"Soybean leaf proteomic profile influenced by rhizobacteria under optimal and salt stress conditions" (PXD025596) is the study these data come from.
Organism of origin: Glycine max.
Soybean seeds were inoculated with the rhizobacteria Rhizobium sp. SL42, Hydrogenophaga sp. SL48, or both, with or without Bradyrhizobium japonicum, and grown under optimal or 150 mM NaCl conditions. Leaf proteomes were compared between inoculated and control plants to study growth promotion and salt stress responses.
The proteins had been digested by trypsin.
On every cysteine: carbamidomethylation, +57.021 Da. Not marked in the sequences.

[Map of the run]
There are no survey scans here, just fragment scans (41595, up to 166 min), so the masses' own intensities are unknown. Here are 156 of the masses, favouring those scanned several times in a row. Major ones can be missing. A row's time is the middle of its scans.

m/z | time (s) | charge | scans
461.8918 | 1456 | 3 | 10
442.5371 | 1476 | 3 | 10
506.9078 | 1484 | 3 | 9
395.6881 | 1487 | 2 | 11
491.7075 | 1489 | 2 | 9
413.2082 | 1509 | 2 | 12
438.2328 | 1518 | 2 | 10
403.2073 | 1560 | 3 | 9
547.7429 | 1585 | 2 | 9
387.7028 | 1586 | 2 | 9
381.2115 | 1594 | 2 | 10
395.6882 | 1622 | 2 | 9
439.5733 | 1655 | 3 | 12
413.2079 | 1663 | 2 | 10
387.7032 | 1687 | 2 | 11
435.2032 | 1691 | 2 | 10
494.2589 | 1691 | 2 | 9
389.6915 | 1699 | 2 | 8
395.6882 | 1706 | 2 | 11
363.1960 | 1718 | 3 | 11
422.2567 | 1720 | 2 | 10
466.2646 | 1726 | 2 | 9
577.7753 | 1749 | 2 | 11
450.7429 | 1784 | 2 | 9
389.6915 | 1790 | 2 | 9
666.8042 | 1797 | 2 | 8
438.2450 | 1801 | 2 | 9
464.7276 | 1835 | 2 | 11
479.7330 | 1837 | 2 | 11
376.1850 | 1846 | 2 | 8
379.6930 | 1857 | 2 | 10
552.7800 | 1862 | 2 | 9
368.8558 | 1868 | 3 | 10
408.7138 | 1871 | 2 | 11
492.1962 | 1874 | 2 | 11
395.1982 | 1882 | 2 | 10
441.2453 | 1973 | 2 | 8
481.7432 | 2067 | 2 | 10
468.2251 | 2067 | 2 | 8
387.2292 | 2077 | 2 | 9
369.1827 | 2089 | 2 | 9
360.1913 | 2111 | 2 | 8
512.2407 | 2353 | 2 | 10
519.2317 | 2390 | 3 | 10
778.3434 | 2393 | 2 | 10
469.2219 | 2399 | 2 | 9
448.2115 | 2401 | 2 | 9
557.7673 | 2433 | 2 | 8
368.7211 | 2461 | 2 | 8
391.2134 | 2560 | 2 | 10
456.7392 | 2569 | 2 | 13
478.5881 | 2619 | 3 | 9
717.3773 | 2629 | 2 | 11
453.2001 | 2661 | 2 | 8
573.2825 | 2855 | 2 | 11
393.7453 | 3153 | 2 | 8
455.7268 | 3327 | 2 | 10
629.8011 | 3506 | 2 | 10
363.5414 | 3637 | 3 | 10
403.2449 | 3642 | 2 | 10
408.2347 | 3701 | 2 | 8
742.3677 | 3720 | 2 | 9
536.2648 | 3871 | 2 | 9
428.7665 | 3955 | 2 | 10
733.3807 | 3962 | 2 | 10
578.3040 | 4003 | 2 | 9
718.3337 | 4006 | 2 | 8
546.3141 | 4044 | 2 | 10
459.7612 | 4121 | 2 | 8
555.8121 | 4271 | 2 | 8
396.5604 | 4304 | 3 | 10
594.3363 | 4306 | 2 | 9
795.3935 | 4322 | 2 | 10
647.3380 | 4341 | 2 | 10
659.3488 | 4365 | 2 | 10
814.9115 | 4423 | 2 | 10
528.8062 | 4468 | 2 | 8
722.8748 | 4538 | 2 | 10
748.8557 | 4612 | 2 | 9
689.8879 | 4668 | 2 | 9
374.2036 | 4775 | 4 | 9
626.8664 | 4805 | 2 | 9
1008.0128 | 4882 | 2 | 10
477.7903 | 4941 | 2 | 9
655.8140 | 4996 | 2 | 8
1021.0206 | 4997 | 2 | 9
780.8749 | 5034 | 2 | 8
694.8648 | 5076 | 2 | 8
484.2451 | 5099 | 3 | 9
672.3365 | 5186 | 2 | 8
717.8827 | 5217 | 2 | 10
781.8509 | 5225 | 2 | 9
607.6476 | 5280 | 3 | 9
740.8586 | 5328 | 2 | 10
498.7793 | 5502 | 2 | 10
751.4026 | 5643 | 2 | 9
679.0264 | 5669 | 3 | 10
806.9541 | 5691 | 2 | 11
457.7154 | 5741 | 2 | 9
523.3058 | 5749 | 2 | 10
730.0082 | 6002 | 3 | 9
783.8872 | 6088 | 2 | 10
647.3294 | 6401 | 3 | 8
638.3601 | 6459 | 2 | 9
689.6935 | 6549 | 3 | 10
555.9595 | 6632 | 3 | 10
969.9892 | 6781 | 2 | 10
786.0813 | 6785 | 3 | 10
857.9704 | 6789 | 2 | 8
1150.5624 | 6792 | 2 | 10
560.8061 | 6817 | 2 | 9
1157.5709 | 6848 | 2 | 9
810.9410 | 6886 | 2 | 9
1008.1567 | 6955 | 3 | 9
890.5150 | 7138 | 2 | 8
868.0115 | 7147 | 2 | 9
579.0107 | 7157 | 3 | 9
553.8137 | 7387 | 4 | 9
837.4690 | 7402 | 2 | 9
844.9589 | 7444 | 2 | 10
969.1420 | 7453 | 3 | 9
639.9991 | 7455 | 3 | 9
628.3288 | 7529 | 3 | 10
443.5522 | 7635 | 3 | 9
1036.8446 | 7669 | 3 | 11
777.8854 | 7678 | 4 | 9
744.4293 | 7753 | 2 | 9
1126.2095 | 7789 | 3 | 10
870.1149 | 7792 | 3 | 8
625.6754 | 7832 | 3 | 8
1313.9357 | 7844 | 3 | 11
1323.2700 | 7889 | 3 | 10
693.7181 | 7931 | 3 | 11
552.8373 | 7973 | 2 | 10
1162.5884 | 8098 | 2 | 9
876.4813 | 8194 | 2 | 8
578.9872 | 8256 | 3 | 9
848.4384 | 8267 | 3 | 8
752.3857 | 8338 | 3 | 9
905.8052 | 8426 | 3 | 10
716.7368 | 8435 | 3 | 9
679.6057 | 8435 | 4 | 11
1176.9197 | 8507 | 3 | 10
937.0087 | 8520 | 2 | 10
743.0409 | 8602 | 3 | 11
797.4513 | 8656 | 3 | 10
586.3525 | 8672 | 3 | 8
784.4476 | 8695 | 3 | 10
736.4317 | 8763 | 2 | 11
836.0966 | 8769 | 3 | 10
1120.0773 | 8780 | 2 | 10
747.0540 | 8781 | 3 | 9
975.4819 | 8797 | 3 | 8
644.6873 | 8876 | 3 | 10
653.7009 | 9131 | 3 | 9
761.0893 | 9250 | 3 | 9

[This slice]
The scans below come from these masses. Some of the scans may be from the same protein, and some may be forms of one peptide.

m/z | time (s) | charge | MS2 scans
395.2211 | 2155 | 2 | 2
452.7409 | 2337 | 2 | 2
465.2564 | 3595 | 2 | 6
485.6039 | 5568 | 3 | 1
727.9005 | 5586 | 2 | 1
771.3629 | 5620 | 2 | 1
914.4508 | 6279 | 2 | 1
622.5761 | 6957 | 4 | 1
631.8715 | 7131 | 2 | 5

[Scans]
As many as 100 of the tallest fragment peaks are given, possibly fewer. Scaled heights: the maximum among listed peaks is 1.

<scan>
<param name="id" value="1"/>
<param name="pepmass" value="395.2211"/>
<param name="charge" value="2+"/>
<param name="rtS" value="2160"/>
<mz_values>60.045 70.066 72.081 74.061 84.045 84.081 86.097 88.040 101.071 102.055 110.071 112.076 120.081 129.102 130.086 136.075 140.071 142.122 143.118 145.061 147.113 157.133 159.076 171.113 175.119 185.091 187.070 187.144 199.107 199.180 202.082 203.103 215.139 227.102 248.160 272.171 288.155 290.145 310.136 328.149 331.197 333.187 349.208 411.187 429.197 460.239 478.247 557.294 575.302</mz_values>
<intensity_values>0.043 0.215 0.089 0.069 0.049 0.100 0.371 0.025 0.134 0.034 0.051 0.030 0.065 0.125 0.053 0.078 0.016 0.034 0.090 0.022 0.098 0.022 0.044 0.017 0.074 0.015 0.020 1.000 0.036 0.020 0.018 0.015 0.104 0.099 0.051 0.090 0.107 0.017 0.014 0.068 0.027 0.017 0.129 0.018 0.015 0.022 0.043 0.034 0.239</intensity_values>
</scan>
Shortlist:
1) TLPETTK, firm
What each peak is:
* 70.066 = immonium P
* 74.061 = a1
* 84.045 = immonium E-H2O
* 84.081 = immonium K-NH3
* 86.097 = immonium L/I
* 102.055 = immonium E
* 129.102 = y1-H2O
* 130.086 = y1-NH3
* 147.113 = y1
* 185.091 = int TT-H2O
* 187.144 = a2
* 199.107 = int PE-CO
* 203.103 = int TT
* 215.139 = b2
* 227.102 = int PE
* 248.160 = y2
* 288.155 = y5++
* 310.136 = int PET-H2O
* 328.149 = int PET
* 331.197 = y3-H2O
* 349.208 = y3
* 429.197 = int PETT
* 460.239 = y4-H2O
* 478.247 = y4
* 557.294 = y5-H2O
* 575.302 = y5

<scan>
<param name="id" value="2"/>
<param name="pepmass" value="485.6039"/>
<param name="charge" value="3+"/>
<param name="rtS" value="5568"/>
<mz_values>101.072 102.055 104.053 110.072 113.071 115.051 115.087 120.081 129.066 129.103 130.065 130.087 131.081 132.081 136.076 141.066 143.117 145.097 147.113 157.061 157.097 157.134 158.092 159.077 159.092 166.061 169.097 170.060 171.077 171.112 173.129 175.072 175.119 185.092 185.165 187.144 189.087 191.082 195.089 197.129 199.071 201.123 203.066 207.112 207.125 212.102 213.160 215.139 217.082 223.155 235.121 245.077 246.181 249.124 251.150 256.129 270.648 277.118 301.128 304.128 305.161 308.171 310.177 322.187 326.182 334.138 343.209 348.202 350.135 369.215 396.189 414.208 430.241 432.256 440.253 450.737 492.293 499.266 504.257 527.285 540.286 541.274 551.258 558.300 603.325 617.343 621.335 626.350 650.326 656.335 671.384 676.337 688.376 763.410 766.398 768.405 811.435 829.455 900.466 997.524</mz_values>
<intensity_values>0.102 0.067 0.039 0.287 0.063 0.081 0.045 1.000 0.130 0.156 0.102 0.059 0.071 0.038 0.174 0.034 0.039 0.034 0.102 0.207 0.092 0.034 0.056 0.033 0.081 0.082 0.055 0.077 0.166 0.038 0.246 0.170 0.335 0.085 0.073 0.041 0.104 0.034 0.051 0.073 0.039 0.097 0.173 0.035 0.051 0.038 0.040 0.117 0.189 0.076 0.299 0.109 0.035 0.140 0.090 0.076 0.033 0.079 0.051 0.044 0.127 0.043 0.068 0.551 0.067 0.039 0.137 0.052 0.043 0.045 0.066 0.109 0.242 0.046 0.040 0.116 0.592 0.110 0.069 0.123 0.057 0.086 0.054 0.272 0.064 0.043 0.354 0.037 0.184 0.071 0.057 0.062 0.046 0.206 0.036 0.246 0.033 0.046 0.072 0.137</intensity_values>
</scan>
Shortlist:
1) SPASALVGTLQSPAR, firm
What each peak is:
* 101.072 = immonium Q
* 157.097 = a2
* 158.092 = y1-NH3
* 175.119 = y1
* 185.092 = b2
* 207.112 = y4-NH3++
* 256.129 = b3
* 270.648 = y5-H2O++
* 326.182 = y3-NH3
* 343.209 = y3
* 396.189 = b5-H2O
* 430.241 = y4
* 527.285 = b6
* 540.286 = y5-H2O
* 541.274 = y5-NH3
* 558.300 = y5
* 626.350 = b7
* 671.384 = y6
* 829.455 = y8

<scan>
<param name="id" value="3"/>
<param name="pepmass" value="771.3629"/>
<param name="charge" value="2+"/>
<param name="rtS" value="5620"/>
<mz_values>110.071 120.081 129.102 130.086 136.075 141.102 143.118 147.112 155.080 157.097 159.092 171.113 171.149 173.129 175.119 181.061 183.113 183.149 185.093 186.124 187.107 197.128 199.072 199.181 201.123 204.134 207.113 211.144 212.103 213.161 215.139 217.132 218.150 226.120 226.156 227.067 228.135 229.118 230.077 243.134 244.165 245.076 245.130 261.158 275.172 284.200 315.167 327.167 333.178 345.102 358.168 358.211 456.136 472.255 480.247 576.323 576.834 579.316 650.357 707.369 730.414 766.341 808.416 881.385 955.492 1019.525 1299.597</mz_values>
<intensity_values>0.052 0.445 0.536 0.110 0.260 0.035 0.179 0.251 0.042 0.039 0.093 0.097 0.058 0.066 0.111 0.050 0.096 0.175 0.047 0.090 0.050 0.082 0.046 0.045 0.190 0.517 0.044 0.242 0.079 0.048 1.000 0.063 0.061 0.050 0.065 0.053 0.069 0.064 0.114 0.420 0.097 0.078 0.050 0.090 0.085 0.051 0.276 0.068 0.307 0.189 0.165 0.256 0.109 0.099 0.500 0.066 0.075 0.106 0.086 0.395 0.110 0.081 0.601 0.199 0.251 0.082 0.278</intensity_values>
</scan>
Shortlist:
1) LEDNDFTGAVFEGK, firm
What each peak is:
* 120.081 = immonium F
* 129.102 = y1-H2O
* 130.086 = y1-NH3
* 143.118 = int AV-CO
* 147.112 = y1
* 171.113 = int AV
* 186.124 = y2-H2O
* 187.107 = y2-NH3
* 204.134 = y2
* 215.139 = a2
* 227.067 = int ED-H2O
* 228.135 = int GAV
* 230.077 = int DN
* 243.134 = b2
* 245.076 = int ED
* 315.167 = y3-H2O
* 333.178 = y3
* 345.102 = int DND
* 358.168 = b3
* 480.247 = y4
* 579.316 = y5
* 650.357 = y6
* 707.369 = y7
* 808.416 = y8
* 955.492 = y9
* 1299.597 = y12

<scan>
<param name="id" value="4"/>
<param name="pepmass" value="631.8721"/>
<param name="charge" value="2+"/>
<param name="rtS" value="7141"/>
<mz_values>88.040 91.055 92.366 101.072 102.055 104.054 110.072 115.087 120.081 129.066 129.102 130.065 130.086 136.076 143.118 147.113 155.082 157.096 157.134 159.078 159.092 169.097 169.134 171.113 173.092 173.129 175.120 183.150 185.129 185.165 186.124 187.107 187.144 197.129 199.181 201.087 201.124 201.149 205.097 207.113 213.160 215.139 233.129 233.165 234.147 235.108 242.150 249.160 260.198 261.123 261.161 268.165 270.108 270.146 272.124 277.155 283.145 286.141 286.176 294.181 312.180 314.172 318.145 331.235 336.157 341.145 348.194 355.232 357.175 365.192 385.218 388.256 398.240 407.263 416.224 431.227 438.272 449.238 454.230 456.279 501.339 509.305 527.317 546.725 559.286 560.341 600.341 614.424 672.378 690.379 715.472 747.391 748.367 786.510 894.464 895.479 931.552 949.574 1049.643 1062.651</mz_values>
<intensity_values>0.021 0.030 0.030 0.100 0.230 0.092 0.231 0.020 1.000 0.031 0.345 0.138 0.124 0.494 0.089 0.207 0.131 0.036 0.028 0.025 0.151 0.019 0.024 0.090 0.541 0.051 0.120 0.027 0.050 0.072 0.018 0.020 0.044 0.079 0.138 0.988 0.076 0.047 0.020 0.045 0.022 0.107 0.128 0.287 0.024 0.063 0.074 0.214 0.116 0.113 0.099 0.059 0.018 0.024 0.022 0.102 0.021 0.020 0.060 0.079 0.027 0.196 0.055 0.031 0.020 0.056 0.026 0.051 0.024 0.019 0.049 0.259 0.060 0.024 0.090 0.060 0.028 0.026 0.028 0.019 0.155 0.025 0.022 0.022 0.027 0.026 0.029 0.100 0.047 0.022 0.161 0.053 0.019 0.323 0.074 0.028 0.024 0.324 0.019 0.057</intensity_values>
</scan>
Shortlist:
1) AEIYATLLGALK, firm
What each peak is:
* 101.072 = int GA-CO
* 102.055 = immonium E
* 129.066 = int GA
* 129.102 = y1-H2O
* 130.086 = y1-NH3
* 136.076 = immonium Y
* 143.118 = int LG-CO
* 147.113 = y1
* 157.134 = int AL-CO
* 171.113 = int LG
* 173.092 = a2
* 185.129 = int AL
* 187.144 = int TL-CO
* 197.129 = int TL-H2O
* 201.087 = b2
* 207.113 = int YA-CO
* 215.139 = int TL
* 235.108 = int YA
* 242.150 = int LGA
* 249.160 = int IY-CO
* 260.198 = y2
* 277.155 = int IY
* 286.176 = a3
* 314.172 = b3
* 318.145 = int YAT-H2O
* 331.235 = y3
* 336.157 = int YAT
* 348.194 = int IYA
* 355.232 = int LLGA
* 388.256 = y4
* 449.238 = int IYAT
* 501.339 = y5
* 614.424 = y6
* 715.472 = y7
* 786.510 = y8
* 949.574 = y9
* 1062.651 = y10

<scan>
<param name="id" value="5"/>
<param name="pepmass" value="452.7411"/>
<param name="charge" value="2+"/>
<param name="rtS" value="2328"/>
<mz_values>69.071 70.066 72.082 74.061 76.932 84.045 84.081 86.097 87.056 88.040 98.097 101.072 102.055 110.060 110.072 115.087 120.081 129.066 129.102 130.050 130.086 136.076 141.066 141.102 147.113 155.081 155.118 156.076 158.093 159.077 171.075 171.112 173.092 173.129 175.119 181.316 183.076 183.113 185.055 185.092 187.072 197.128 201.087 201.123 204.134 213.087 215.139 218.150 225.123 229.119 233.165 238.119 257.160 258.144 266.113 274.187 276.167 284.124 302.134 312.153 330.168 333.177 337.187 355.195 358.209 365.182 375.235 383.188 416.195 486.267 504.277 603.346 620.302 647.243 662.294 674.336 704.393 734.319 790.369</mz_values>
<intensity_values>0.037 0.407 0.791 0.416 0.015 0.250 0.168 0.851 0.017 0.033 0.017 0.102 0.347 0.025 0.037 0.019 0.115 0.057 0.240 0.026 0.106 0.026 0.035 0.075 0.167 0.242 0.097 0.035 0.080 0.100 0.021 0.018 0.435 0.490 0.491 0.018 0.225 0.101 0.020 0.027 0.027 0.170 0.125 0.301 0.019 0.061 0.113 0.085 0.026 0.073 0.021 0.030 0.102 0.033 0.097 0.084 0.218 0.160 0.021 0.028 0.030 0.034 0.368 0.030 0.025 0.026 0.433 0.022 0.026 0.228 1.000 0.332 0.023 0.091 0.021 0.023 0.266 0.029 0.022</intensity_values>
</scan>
Shortlist:
1) EATVETVR, firm
What each peak is:
* 72.082 = immonium V
* 74.061 = immonium T
* 84.045 = immonium E-H2O
* 102.055 = a1
* 158.093 = y1-NH3
* 173.092 = a2
* 173.129 = int TV-CO
* 175.119 = y1
* 183.076 = b2-H2O
* 183.113 = int TV-H2O
* 201.087 = b2
* 201.123 = int TV
* 229.119 = int VE
* 257.160 = y2-NH3
* 274.187 = y2
* 284.124 = b3-H2O
* 302.134 = b3
* 312.153 = int TVE-H2O
* 330.168 = int TVE
* 358.209 = y3-NH3
* 375.235 = y3
* 383.188 = b4-H2O
* 486.267 = y4-H2O
* 504.277 = y4
* 603.346 = y5
* 704.393 = y6

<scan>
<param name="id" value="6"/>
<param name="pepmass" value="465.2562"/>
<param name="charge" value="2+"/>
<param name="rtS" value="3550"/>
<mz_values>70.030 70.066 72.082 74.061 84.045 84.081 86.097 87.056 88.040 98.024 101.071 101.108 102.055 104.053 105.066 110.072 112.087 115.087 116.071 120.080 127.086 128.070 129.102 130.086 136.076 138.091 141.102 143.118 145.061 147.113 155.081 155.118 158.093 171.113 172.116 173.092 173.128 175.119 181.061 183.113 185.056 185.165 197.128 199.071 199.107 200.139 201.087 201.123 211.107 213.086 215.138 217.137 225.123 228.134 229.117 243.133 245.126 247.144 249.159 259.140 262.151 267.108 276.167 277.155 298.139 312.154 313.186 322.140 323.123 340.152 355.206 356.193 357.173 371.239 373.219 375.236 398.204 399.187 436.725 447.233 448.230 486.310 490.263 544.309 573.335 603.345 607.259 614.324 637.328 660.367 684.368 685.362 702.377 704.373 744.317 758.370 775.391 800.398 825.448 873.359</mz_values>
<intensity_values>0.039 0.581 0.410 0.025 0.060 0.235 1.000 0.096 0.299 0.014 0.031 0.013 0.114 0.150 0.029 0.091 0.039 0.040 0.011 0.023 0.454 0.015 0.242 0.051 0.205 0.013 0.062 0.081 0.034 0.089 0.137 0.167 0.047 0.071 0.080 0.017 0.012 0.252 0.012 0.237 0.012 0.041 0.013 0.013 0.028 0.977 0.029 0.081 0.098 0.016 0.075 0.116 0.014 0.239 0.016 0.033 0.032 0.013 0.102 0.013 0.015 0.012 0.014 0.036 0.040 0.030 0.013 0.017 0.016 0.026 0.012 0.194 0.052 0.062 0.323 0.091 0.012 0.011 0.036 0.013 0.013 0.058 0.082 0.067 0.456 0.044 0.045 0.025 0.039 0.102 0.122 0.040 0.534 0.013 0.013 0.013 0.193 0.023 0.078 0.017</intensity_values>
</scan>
Shortlist:
1) NLESLPTR, firm
What each peak is:
* 70.066 = immonium P
* 74.061 = immonium T
* 84.045 = immonium E-H2O
* 86.097 = immonium L/I
* 87.056 = a1
* 102.055 = immonium E
* 112.087 = immonium R-NH3
* 158.093 = y1-NH3
* 171.113 = int PT-CO
* 173.128 = int SL-CO
* 175.119 = y1
* 183.113 = int SL-H2O
* 199.107 = int PT
* 200.139 = a2
* 201.123 = int SL
* 211.107 = b2-NH3
* 215.138 = int LE-CO
* 225.123 = int LE-H2O
* 228.134 = b2
* 243.133 = int LE
* 259.140 = y2-NH3
* 276.167 = y2
* 340.152 = b3-NH3
* 355.206 = y3-H2O
* 356.193 = y3-NH3
* 357.173 = b3
* 373.219 = y3
* 573.335 = y5
* 684.368 = y6-H2O
* 702.377 = y6

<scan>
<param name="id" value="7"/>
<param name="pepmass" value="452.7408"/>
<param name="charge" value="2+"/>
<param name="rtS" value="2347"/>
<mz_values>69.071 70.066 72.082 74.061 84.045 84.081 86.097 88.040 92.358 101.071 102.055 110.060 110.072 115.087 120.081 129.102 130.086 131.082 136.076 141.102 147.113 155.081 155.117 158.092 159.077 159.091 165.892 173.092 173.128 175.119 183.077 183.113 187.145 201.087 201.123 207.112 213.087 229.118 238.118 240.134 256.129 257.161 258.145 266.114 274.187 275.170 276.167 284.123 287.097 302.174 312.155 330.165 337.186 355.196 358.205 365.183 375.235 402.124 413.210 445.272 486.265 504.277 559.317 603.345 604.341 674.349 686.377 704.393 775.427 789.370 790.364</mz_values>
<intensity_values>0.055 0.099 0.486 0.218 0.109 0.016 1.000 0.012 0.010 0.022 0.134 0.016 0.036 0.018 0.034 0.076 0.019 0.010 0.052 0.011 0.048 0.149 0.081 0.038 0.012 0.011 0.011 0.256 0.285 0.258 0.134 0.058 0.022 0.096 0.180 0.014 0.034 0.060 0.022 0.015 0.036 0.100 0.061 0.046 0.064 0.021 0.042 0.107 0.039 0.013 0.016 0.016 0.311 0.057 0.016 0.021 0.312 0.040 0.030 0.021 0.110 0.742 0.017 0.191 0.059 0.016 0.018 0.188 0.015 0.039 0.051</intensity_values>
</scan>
The same precursor as scan 5 and at about the same time. The peaks in common include that scan's b2, y1, y2, y3, y4, y5 and y6.
Shortlist:
1) EATVETVR, firm
What each peak is:
* 72.082 = immonium V
* 74.061 = immonium T
* 84.045 = immonium E-H2O
* 102.055 = a1
* 158.092 = y1-NH3
* 173.092 = a2
* 173.128 = int TV-CO
* 175.119 = y1
* 183.077 = b2-H2O
* 183.113 = int TV-H2O
* 201.087 = b2
* 201.123 = int TV
* 229.118 = int VE
* 257.161 = y2-NH3
* 274.187 = y2
* 284.123 = b3-H2O
* 302.174 = y5++
* 312.155 = int TVE-H2O
* 330.165 = int TVE
* 358.205 = y3-NH3
* 375.235 = y3
* 486.265 = y4-H2O
* 504.277 = y4
* 603.345 = y5
* 686.377 = y6-H2O
* 704.393 = y6
* 775.427 = y7

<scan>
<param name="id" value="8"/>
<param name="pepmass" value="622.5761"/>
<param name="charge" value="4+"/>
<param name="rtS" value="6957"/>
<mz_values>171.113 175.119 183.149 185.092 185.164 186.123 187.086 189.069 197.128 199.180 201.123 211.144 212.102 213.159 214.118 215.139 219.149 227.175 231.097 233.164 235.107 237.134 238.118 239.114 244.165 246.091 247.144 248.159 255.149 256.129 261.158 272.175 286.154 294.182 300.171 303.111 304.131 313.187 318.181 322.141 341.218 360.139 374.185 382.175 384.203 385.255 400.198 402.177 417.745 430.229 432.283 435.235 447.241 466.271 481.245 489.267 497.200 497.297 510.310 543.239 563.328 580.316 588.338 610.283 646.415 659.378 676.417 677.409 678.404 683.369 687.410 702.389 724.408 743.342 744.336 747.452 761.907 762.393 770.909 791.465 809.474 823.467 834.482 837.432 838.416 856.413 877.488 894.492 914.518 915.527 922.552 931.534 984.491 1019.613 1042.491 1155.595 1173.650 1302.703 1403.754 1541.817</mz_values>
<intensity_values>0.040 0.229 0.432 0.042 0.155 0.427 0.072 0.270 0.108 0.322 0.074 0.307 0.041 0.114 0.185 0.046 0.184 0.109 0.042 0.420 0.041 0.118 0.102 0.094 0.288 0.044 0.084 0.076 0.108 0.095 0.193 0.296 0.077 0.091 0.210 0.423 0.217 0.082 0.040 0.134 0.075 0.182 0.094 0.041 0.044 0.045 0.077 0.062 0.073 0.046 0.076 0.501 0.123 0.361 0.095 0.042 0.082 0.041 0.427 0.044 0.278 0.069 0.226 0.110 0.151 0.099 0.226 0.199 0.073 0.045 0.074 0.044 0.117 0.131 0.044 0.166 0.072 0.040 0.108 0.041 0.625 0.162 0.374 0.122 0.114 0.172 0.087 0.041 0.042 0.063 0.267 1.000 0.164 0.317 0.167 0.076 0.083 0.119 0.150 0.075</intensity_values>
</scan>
Shortlist:
1) GMNVWLFVHTEEIPSAIKPYR, firm
What each peak is:
* 175.119 = y1
* 189.069 = b2
* 238.118 = int PSA-H2O
* 256.129 = int PSA
* 303.111 = b3
* 360.139 = int TEE
* 374.185 = a4
* 384.203 = int FVH
* 400.198 = int NVW
* 402.177 = b4
* 417.745 = y7++
* 435.235 = y3
* 447.241 = int WLF
* 466.271 = y8++
* 497.200 = int HTEE
* 563.328 = y4
* 676.417 = y5
* 747.452 = y6
* 761.907 = y13-H2O++
* 762.393 = y13-NH3++
* 770.909 = y13++
* 834.482 = y7
* 931.534 = y8
* 1302.703 = y11
* 1403.754 = y12

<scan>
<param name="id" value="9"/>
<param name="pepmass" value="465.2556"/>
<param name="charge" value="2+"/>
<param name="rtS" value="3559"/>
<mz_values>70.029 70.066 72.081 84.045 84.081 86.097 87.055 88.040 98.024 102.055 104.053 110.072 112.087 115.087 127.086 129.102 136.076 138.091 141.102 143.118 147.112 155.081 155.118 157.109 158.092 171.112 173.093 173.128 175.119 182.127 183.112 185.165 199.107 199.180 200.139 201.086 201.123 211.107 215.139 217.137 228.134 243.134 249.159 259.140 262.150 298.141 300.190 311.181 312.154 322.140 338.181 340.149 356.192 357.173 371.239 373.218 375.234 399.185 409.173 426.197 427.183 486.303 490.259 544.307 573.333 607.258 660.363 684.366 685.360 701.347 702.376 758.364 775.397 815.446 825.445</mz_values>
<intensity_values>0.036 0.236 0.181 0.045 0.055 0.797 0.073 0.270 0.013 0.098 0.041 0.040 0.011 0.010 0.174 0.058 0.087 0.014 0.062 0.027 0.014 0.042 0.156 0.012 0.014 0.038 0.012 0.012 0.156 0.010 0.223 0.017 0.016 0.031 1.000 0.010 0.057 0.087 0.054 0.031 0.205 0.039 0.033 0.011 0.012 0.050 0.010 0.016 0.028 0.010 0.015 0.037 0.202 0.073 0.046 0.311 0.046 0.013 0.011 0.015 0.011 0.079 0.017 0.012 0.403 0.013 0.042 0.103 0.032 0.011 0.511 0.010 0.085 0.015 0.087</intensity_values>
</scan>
The same precursor as scan 6 and at about the same time. Recurring here: that scan's b2, b3, y1, y3, y5 and y6.
Shortlist:
1) NLESLPTR, firm
What each peak is:
* 70.066 = immonium P
* 84.045 = immonium E-H2O
* 86.097 = immonium L/I
* 87.055 = a1
* 102.055 = immonium E
* 112.087 = immonium R-NH3
* 157.109 = y1-H2O
* 158.092 = y1-NH3
* 171.112 = int PT-CO
* 173.128 = int SL-CO
* 175.119 = y1
* 183.112 = int SL-H2O
* 199.107 = int PT
* 200.139 = a2
* 201.123 = int SL
* 211.107 = b2-NH3
* 215.139 = int LE-CO
* 228.134 = b2
* 243.134 = int LE
* 259.140 = y2-NH3
* 340.149 = b3-NH3
* 356.192 = y3-NH3
* 357.173 = b3
* 373.218 = y3
* 426.197 = b4-H2O
* 427.183 = b4-NH3
* 486.303 = y4
* 573.333 = y5
* 684.366 = y6-H2O
* 702.376 = y6

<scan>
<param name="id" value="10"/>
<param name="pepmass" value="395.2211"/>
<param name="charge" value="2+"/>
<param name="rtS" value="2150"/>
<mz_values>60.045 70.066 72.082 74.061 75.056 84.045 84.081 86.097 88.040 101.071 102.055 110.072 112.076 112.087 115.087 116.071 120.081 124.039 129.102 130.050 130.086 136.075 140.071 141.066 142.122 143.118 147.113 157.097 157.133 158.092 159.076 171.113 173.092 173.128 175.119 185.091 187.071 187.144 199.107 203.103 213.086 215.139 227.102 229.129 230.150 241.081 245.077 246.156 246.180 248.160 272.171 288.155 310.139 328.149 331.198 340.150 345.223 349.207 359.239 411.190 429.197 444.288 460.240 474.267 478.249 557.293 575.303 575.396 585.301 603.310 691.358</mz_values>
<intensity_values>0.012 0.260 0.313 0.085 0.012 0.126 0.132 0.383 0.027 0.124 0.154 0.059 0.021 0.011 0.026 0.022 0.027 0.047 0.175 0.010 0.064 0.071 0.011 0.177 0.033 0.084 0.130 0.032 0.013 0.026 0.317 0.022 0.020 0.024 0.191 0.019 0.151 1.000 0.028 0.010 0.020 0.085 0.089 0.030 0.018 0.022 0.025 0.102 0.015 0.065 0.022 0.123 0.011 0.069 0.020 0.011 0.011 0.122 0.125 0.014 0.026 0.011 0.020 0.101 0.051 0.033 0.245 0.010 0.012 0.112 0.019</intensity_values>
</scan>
The same precursor as scan 1 and at about the same time. The peaks in common include that scan's b2, y1, y2, y3, y4, y5 and y5++.
Shortlist:
1) TLPETTK, firm
What each peak is:
* 70.066 = immonium P
* 74.061 = a1
* 84.045 = immonium E-H2O
* 84.081 = immonium K-NH3
* 86.097 = immonium L/I
* 102.055 = immonium E
* 129.102 = y1-H2O
* 130.086 = y1-NH3
* 147.113 = y1
* 185.091 = int TT-H2O
* 187.144 = a2
* 199.107 = int PE-CO
* 203.103 = int TT
* 215.139 = b2
* 227.102 = int PE
* 230.150 = y2-H2O
* 248.160 = y2
* 288.155 = y5++
* 310.139 = int PET-H2O
* 328.149 = int PET
* 331.198 = y3-H2O
* 349.207 = y3
* 429.197 = int PETT
* 460.240 = y4-H2O
* 478.249 = y4
* 557.293 = y5-H2O
* 575.303 = y5

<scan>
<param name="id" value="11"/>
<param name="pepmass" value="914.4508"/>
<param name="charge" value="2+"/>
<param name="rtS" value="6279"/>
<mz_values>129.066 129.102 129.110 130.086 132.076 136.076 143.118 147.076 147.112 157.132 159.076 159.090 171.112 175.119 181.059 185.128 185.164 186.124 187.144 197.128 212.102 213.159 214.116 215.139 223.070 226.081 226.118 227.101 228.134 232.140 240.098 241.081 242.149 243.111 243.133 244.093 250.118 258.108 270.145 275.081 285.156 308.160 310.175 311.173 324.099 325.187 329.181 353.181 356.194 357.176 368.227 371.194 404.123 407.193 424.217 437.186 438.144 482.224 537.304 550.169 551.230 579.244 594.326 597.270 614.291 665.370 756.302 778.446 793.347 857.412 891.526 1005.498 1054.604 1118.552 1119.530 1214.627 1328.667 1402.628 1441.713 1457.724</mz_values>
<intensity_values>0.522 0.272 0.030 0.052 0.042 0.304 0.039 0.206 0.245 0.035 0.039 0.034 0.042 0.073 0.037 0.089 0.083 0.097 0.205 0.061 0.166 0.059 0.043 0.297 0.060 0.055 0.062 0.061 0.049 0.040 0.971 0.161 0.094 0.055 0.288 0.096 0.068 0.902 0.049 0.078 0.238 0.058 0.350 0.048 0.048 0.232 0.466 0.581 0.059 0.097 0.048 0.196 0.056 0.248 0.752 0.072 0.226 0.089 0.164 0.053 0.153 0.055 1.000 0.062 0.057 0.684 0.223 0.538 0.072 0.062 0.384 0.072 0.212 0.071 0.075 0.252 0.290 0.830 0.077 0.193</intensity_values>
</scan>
Shortlist:
1) EQLENCYLLAGINYK, firm
What each peak is:
* 129.066 = int AG
* 129.102 = y1-H2O
* 130.086 = y1-NH3
* 136.076 = immonium Y
* 143.118 = int GI-CO
* 147.112 = y1
* 157.132 = int LA-CO
* 171.112 = int GI
* 185.128 = int LA
* 215.139 = int LE-CO
* 226.081 = int EN-H2O
* 228.134 = int IN
* 240.098 = b2-H2O
* 241.081 = b2-NH3
* 242.149 = int QL
* 243.133 = int LE
* 244.093 = int EN
* 258.108 = b2
* 275.081 = int NC
* 285.156 = int GIN
* 310.175 = y2
* 324.099 = int CY
* 353.181 = b3-H2O
* 356.194 = int AGIN
* 357.176 = int LEN
* 371.194 = b3
* 404.123 = int ENC
* 407.193 = y3-NH3
* 424.217 = y3
* 437.186 = int CYL
* 438.144 = int NCY
* 482.224 = b4-H2O
* 537.304 = y4
* 551.230 = int NCYL
* 594.326 = y5
* 665.370 = y6
* 756.302 = b6-H2O
* 778.446 = y7
* 891.526 = y8
* 1054.604 = y9
* 1214.627 = y10
* 1328.667 = y11
* 1457.724 = y12

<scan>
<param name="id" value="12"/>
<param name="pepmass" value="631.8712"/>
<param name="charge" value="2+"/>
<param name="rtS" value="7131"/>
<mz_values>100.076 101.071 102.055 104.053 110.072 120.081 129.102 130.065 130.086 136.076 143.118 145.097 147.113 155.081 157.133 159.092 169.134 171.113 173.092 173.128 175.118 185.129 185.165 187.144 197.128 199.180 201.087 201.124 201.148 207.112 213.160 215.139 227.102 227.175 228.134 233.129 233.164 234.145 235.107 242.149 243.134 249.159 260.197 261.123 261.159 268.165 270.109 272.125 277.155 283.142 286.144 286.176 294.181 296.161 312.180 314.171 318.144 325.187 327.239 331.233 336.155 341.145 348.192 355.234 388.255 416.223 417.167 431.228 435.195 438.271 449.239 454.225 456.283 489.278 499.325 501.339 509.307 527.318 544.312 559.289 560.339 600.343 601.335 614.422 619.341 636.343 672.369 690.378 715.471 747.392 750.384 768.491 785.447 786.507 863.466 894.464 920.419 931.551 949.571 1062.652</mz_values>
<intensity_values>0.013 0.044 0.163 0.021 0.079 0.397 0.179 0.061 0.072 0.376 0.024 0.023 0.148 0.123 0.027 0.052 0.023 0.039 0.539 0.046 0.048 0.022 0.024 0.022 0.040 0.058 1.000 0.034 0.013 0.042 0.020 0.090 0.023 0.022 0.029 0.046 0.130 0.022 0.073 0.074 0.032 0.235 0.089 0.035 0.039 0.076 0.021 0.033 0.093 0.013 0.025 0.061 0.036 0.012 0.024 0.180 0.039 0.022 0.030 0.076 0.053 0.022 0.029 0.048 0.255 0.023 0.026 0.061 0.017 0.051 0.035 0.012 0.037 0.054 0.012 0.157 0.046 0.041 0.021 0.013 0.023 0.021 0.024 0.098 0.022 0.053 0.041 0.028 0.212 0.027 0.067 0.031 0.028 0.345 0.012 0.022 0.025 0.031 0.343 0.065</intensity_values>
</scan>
The same precursor as scan 4 and at about the same time. The peaks in common include that scan's y3, y4, y5, y6, y7, y8, y9 and y10.
Shortlist:
1) AEIYATLLGALK, firm
What each peak is:
* 102.055 = immonium E
* 129.102 = y1-H2O
* 130.086 = y1-NH3
* 136.076 = immonium Y
* 143.118 = int LG-CO
* 147.113 = y1
* 157.133 = int AL-CO
* 171.113 = int LG
* 173.092 = a2
* 185.129 = int AL
* 187.144 = int TL-CO
* 197.128 = int TL-H2O
* 199.180 = int LL-CO
* 201.087 = b2
* 207.112 = int YA-CO
* 215.139 = int TL
* 227.175 = int LL
* 235.107 = int YA
* 242.149 = int LGA
* 243.134 = int EI
* 249.159 = int IY-CO
* 260.197 = y2
* 277.155 = int IY
* 286.176 = a3
* 296.161 = b3-H2O
* 314.171 = b3
* 318.144 = int YAT-H2O
* 331.233 = y3
* 336.155 = int YAT
* 348.192 = int IYA
* 355.234 = int LLGA
* 388.255 = y4
* 449.239 = int IYAT
* 501.339 = y5
* 614.422 = y6
* 715.471 = y7
* 768.491 = y8-H2O
* 786.507 = y8
* 949.571 = y9
* 1062.652 = y10

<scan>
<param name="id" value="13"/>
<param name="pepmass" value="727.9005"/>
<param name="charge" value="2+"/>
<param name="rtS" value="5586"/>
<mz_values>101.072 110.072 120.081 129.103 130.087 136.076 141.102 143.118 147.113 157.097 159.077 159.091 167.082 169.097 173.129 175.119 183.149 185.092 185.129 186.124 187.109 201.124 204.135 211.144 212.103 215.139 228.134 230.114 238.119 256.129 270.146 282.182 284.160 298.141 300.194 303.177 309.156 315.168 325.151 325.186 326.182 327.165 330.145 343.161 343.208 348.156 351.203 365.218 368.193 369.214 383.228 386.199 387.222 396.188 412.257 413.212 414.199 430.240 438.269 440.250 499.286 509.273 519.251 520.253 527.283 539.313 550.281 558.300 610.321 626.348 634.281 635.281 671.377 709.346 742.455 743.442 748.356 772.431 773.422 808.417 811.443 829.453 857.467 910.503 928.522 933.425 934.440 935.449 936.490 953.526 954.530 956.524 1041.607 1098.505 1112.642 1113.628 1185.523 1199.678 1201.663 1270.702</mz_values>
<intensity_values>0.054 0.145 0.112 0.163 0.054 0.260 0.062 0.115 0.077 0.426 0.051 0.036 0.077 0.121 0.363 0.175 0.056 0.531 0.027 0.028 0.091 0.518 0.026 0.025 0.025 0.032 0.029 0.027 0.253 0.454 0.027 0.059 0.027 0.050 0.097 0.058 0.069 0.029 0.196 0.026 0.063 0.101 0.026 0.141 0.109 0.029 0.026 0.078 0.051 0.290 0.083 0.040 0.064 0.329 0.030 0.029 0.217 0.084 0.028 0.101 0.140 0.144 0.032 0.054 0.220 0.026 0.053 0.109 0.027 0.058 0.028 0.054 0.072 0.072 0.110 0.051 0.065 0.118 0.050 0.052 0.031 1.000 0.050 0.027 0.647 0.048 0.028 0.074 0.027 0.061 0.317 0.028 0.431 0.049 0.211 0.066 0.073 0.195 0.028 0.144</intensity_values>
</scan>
The same neutral mass as scan 2, in a different charge state and at about the same time. Shared peaks include scan 2's b6, b7, y1, y3, y4, y5, y6 and y8.
Shortlist:
1) SPASALVGTLQSPAR, firm
What each peak is:
* 101.072 = immonium Q
* 141.102 = int PA-CO
* 157.097 = a2
* 159.077 = int AS
* 167.082 = b2-H2O
* 169.097 = int PA
* 175.119 = y1
* 185.092 = b2
* 185.129 = int AL
* 212.103 = int ASA-H2O
* 215.139 = int TL
* 228.134 = a3
* 230.114 = int ASA
* 238.119 = b3-H2O
* 256.129 = b3
* 315.168 = a4
* 325.151 = b4-H2O
* 326.182 = y3-NH3
* 327.165 = int PASA
* 343.161 = b4
* 343.208 = y3
* 396.188 = b5-H2O
* 413.212 = y4-NH3
* 414.199 = b5
* 430.240 = y4
* 440.250 = int PASAL
* 499.286 = a6
* 509.273 = b6-H2O
* 527.283 = b6
* 558.300 = y5
* 626.348 = b7
* 671.377 = y6
* 772.431 = y7
* 811.443 = y8-H2O
* 829.453 = y8
* 910.503 = y9-H2O
* 928.522 = y9
* 1041.607 = y10
* 1112.642 = y11
* 1199.678 = y12
* 1270.702 = y13

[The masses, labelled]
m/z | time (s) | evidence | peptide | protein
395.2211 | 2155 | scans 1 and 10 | TLPETTK | Large ribosomal subunit protein uL10c (K7MKF1)
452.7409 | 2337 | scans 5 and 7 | EATVETVR | Large ribosomal subunit protein uL10c (K7MKF1)
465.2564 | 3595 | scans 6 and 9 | NLESLPTR | Large ribosomal subunit protein uL10c (K7MKF1)
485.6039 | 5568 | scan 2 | SPASALVGTLQSPAR | Large ribosomal subunit protein uL10c (K7MKF1)
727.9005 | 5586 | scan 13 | SPASALVGTLQSPAR | Large ribosomal subunit protein uL10c (K7MKF1)
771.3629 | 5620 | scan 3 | LEDNDFTGAVFEGK | Large ribosomal subunit protein uL10c (K7MKF1)
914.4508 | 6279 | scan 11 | EQLENCYLLAGINYK | Large ribosomal subunit protein uL10c (K7MKF1)
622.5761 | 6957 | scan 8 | GMNVWLFVHTEEIPSAIKPYR | Large ribosomal subunit protein uL10c (K7MKF1)
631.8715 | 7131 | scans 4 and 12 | AEIYATLLGALK | Large ribosomal subunit protein uL10c (K7MKF1)

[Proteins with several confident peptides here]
- Scans 1, 2, 3, 4, 5, 6, 7, 8, 9, 10, 11, 12 and 13: 8 peptides of Large ribosomal subunit protein uL10c (LOC100791748, K7MKF1). These scans cover residues 91-113, 126-132, 159-179, 187-200 and 209-243 of its 264 residues.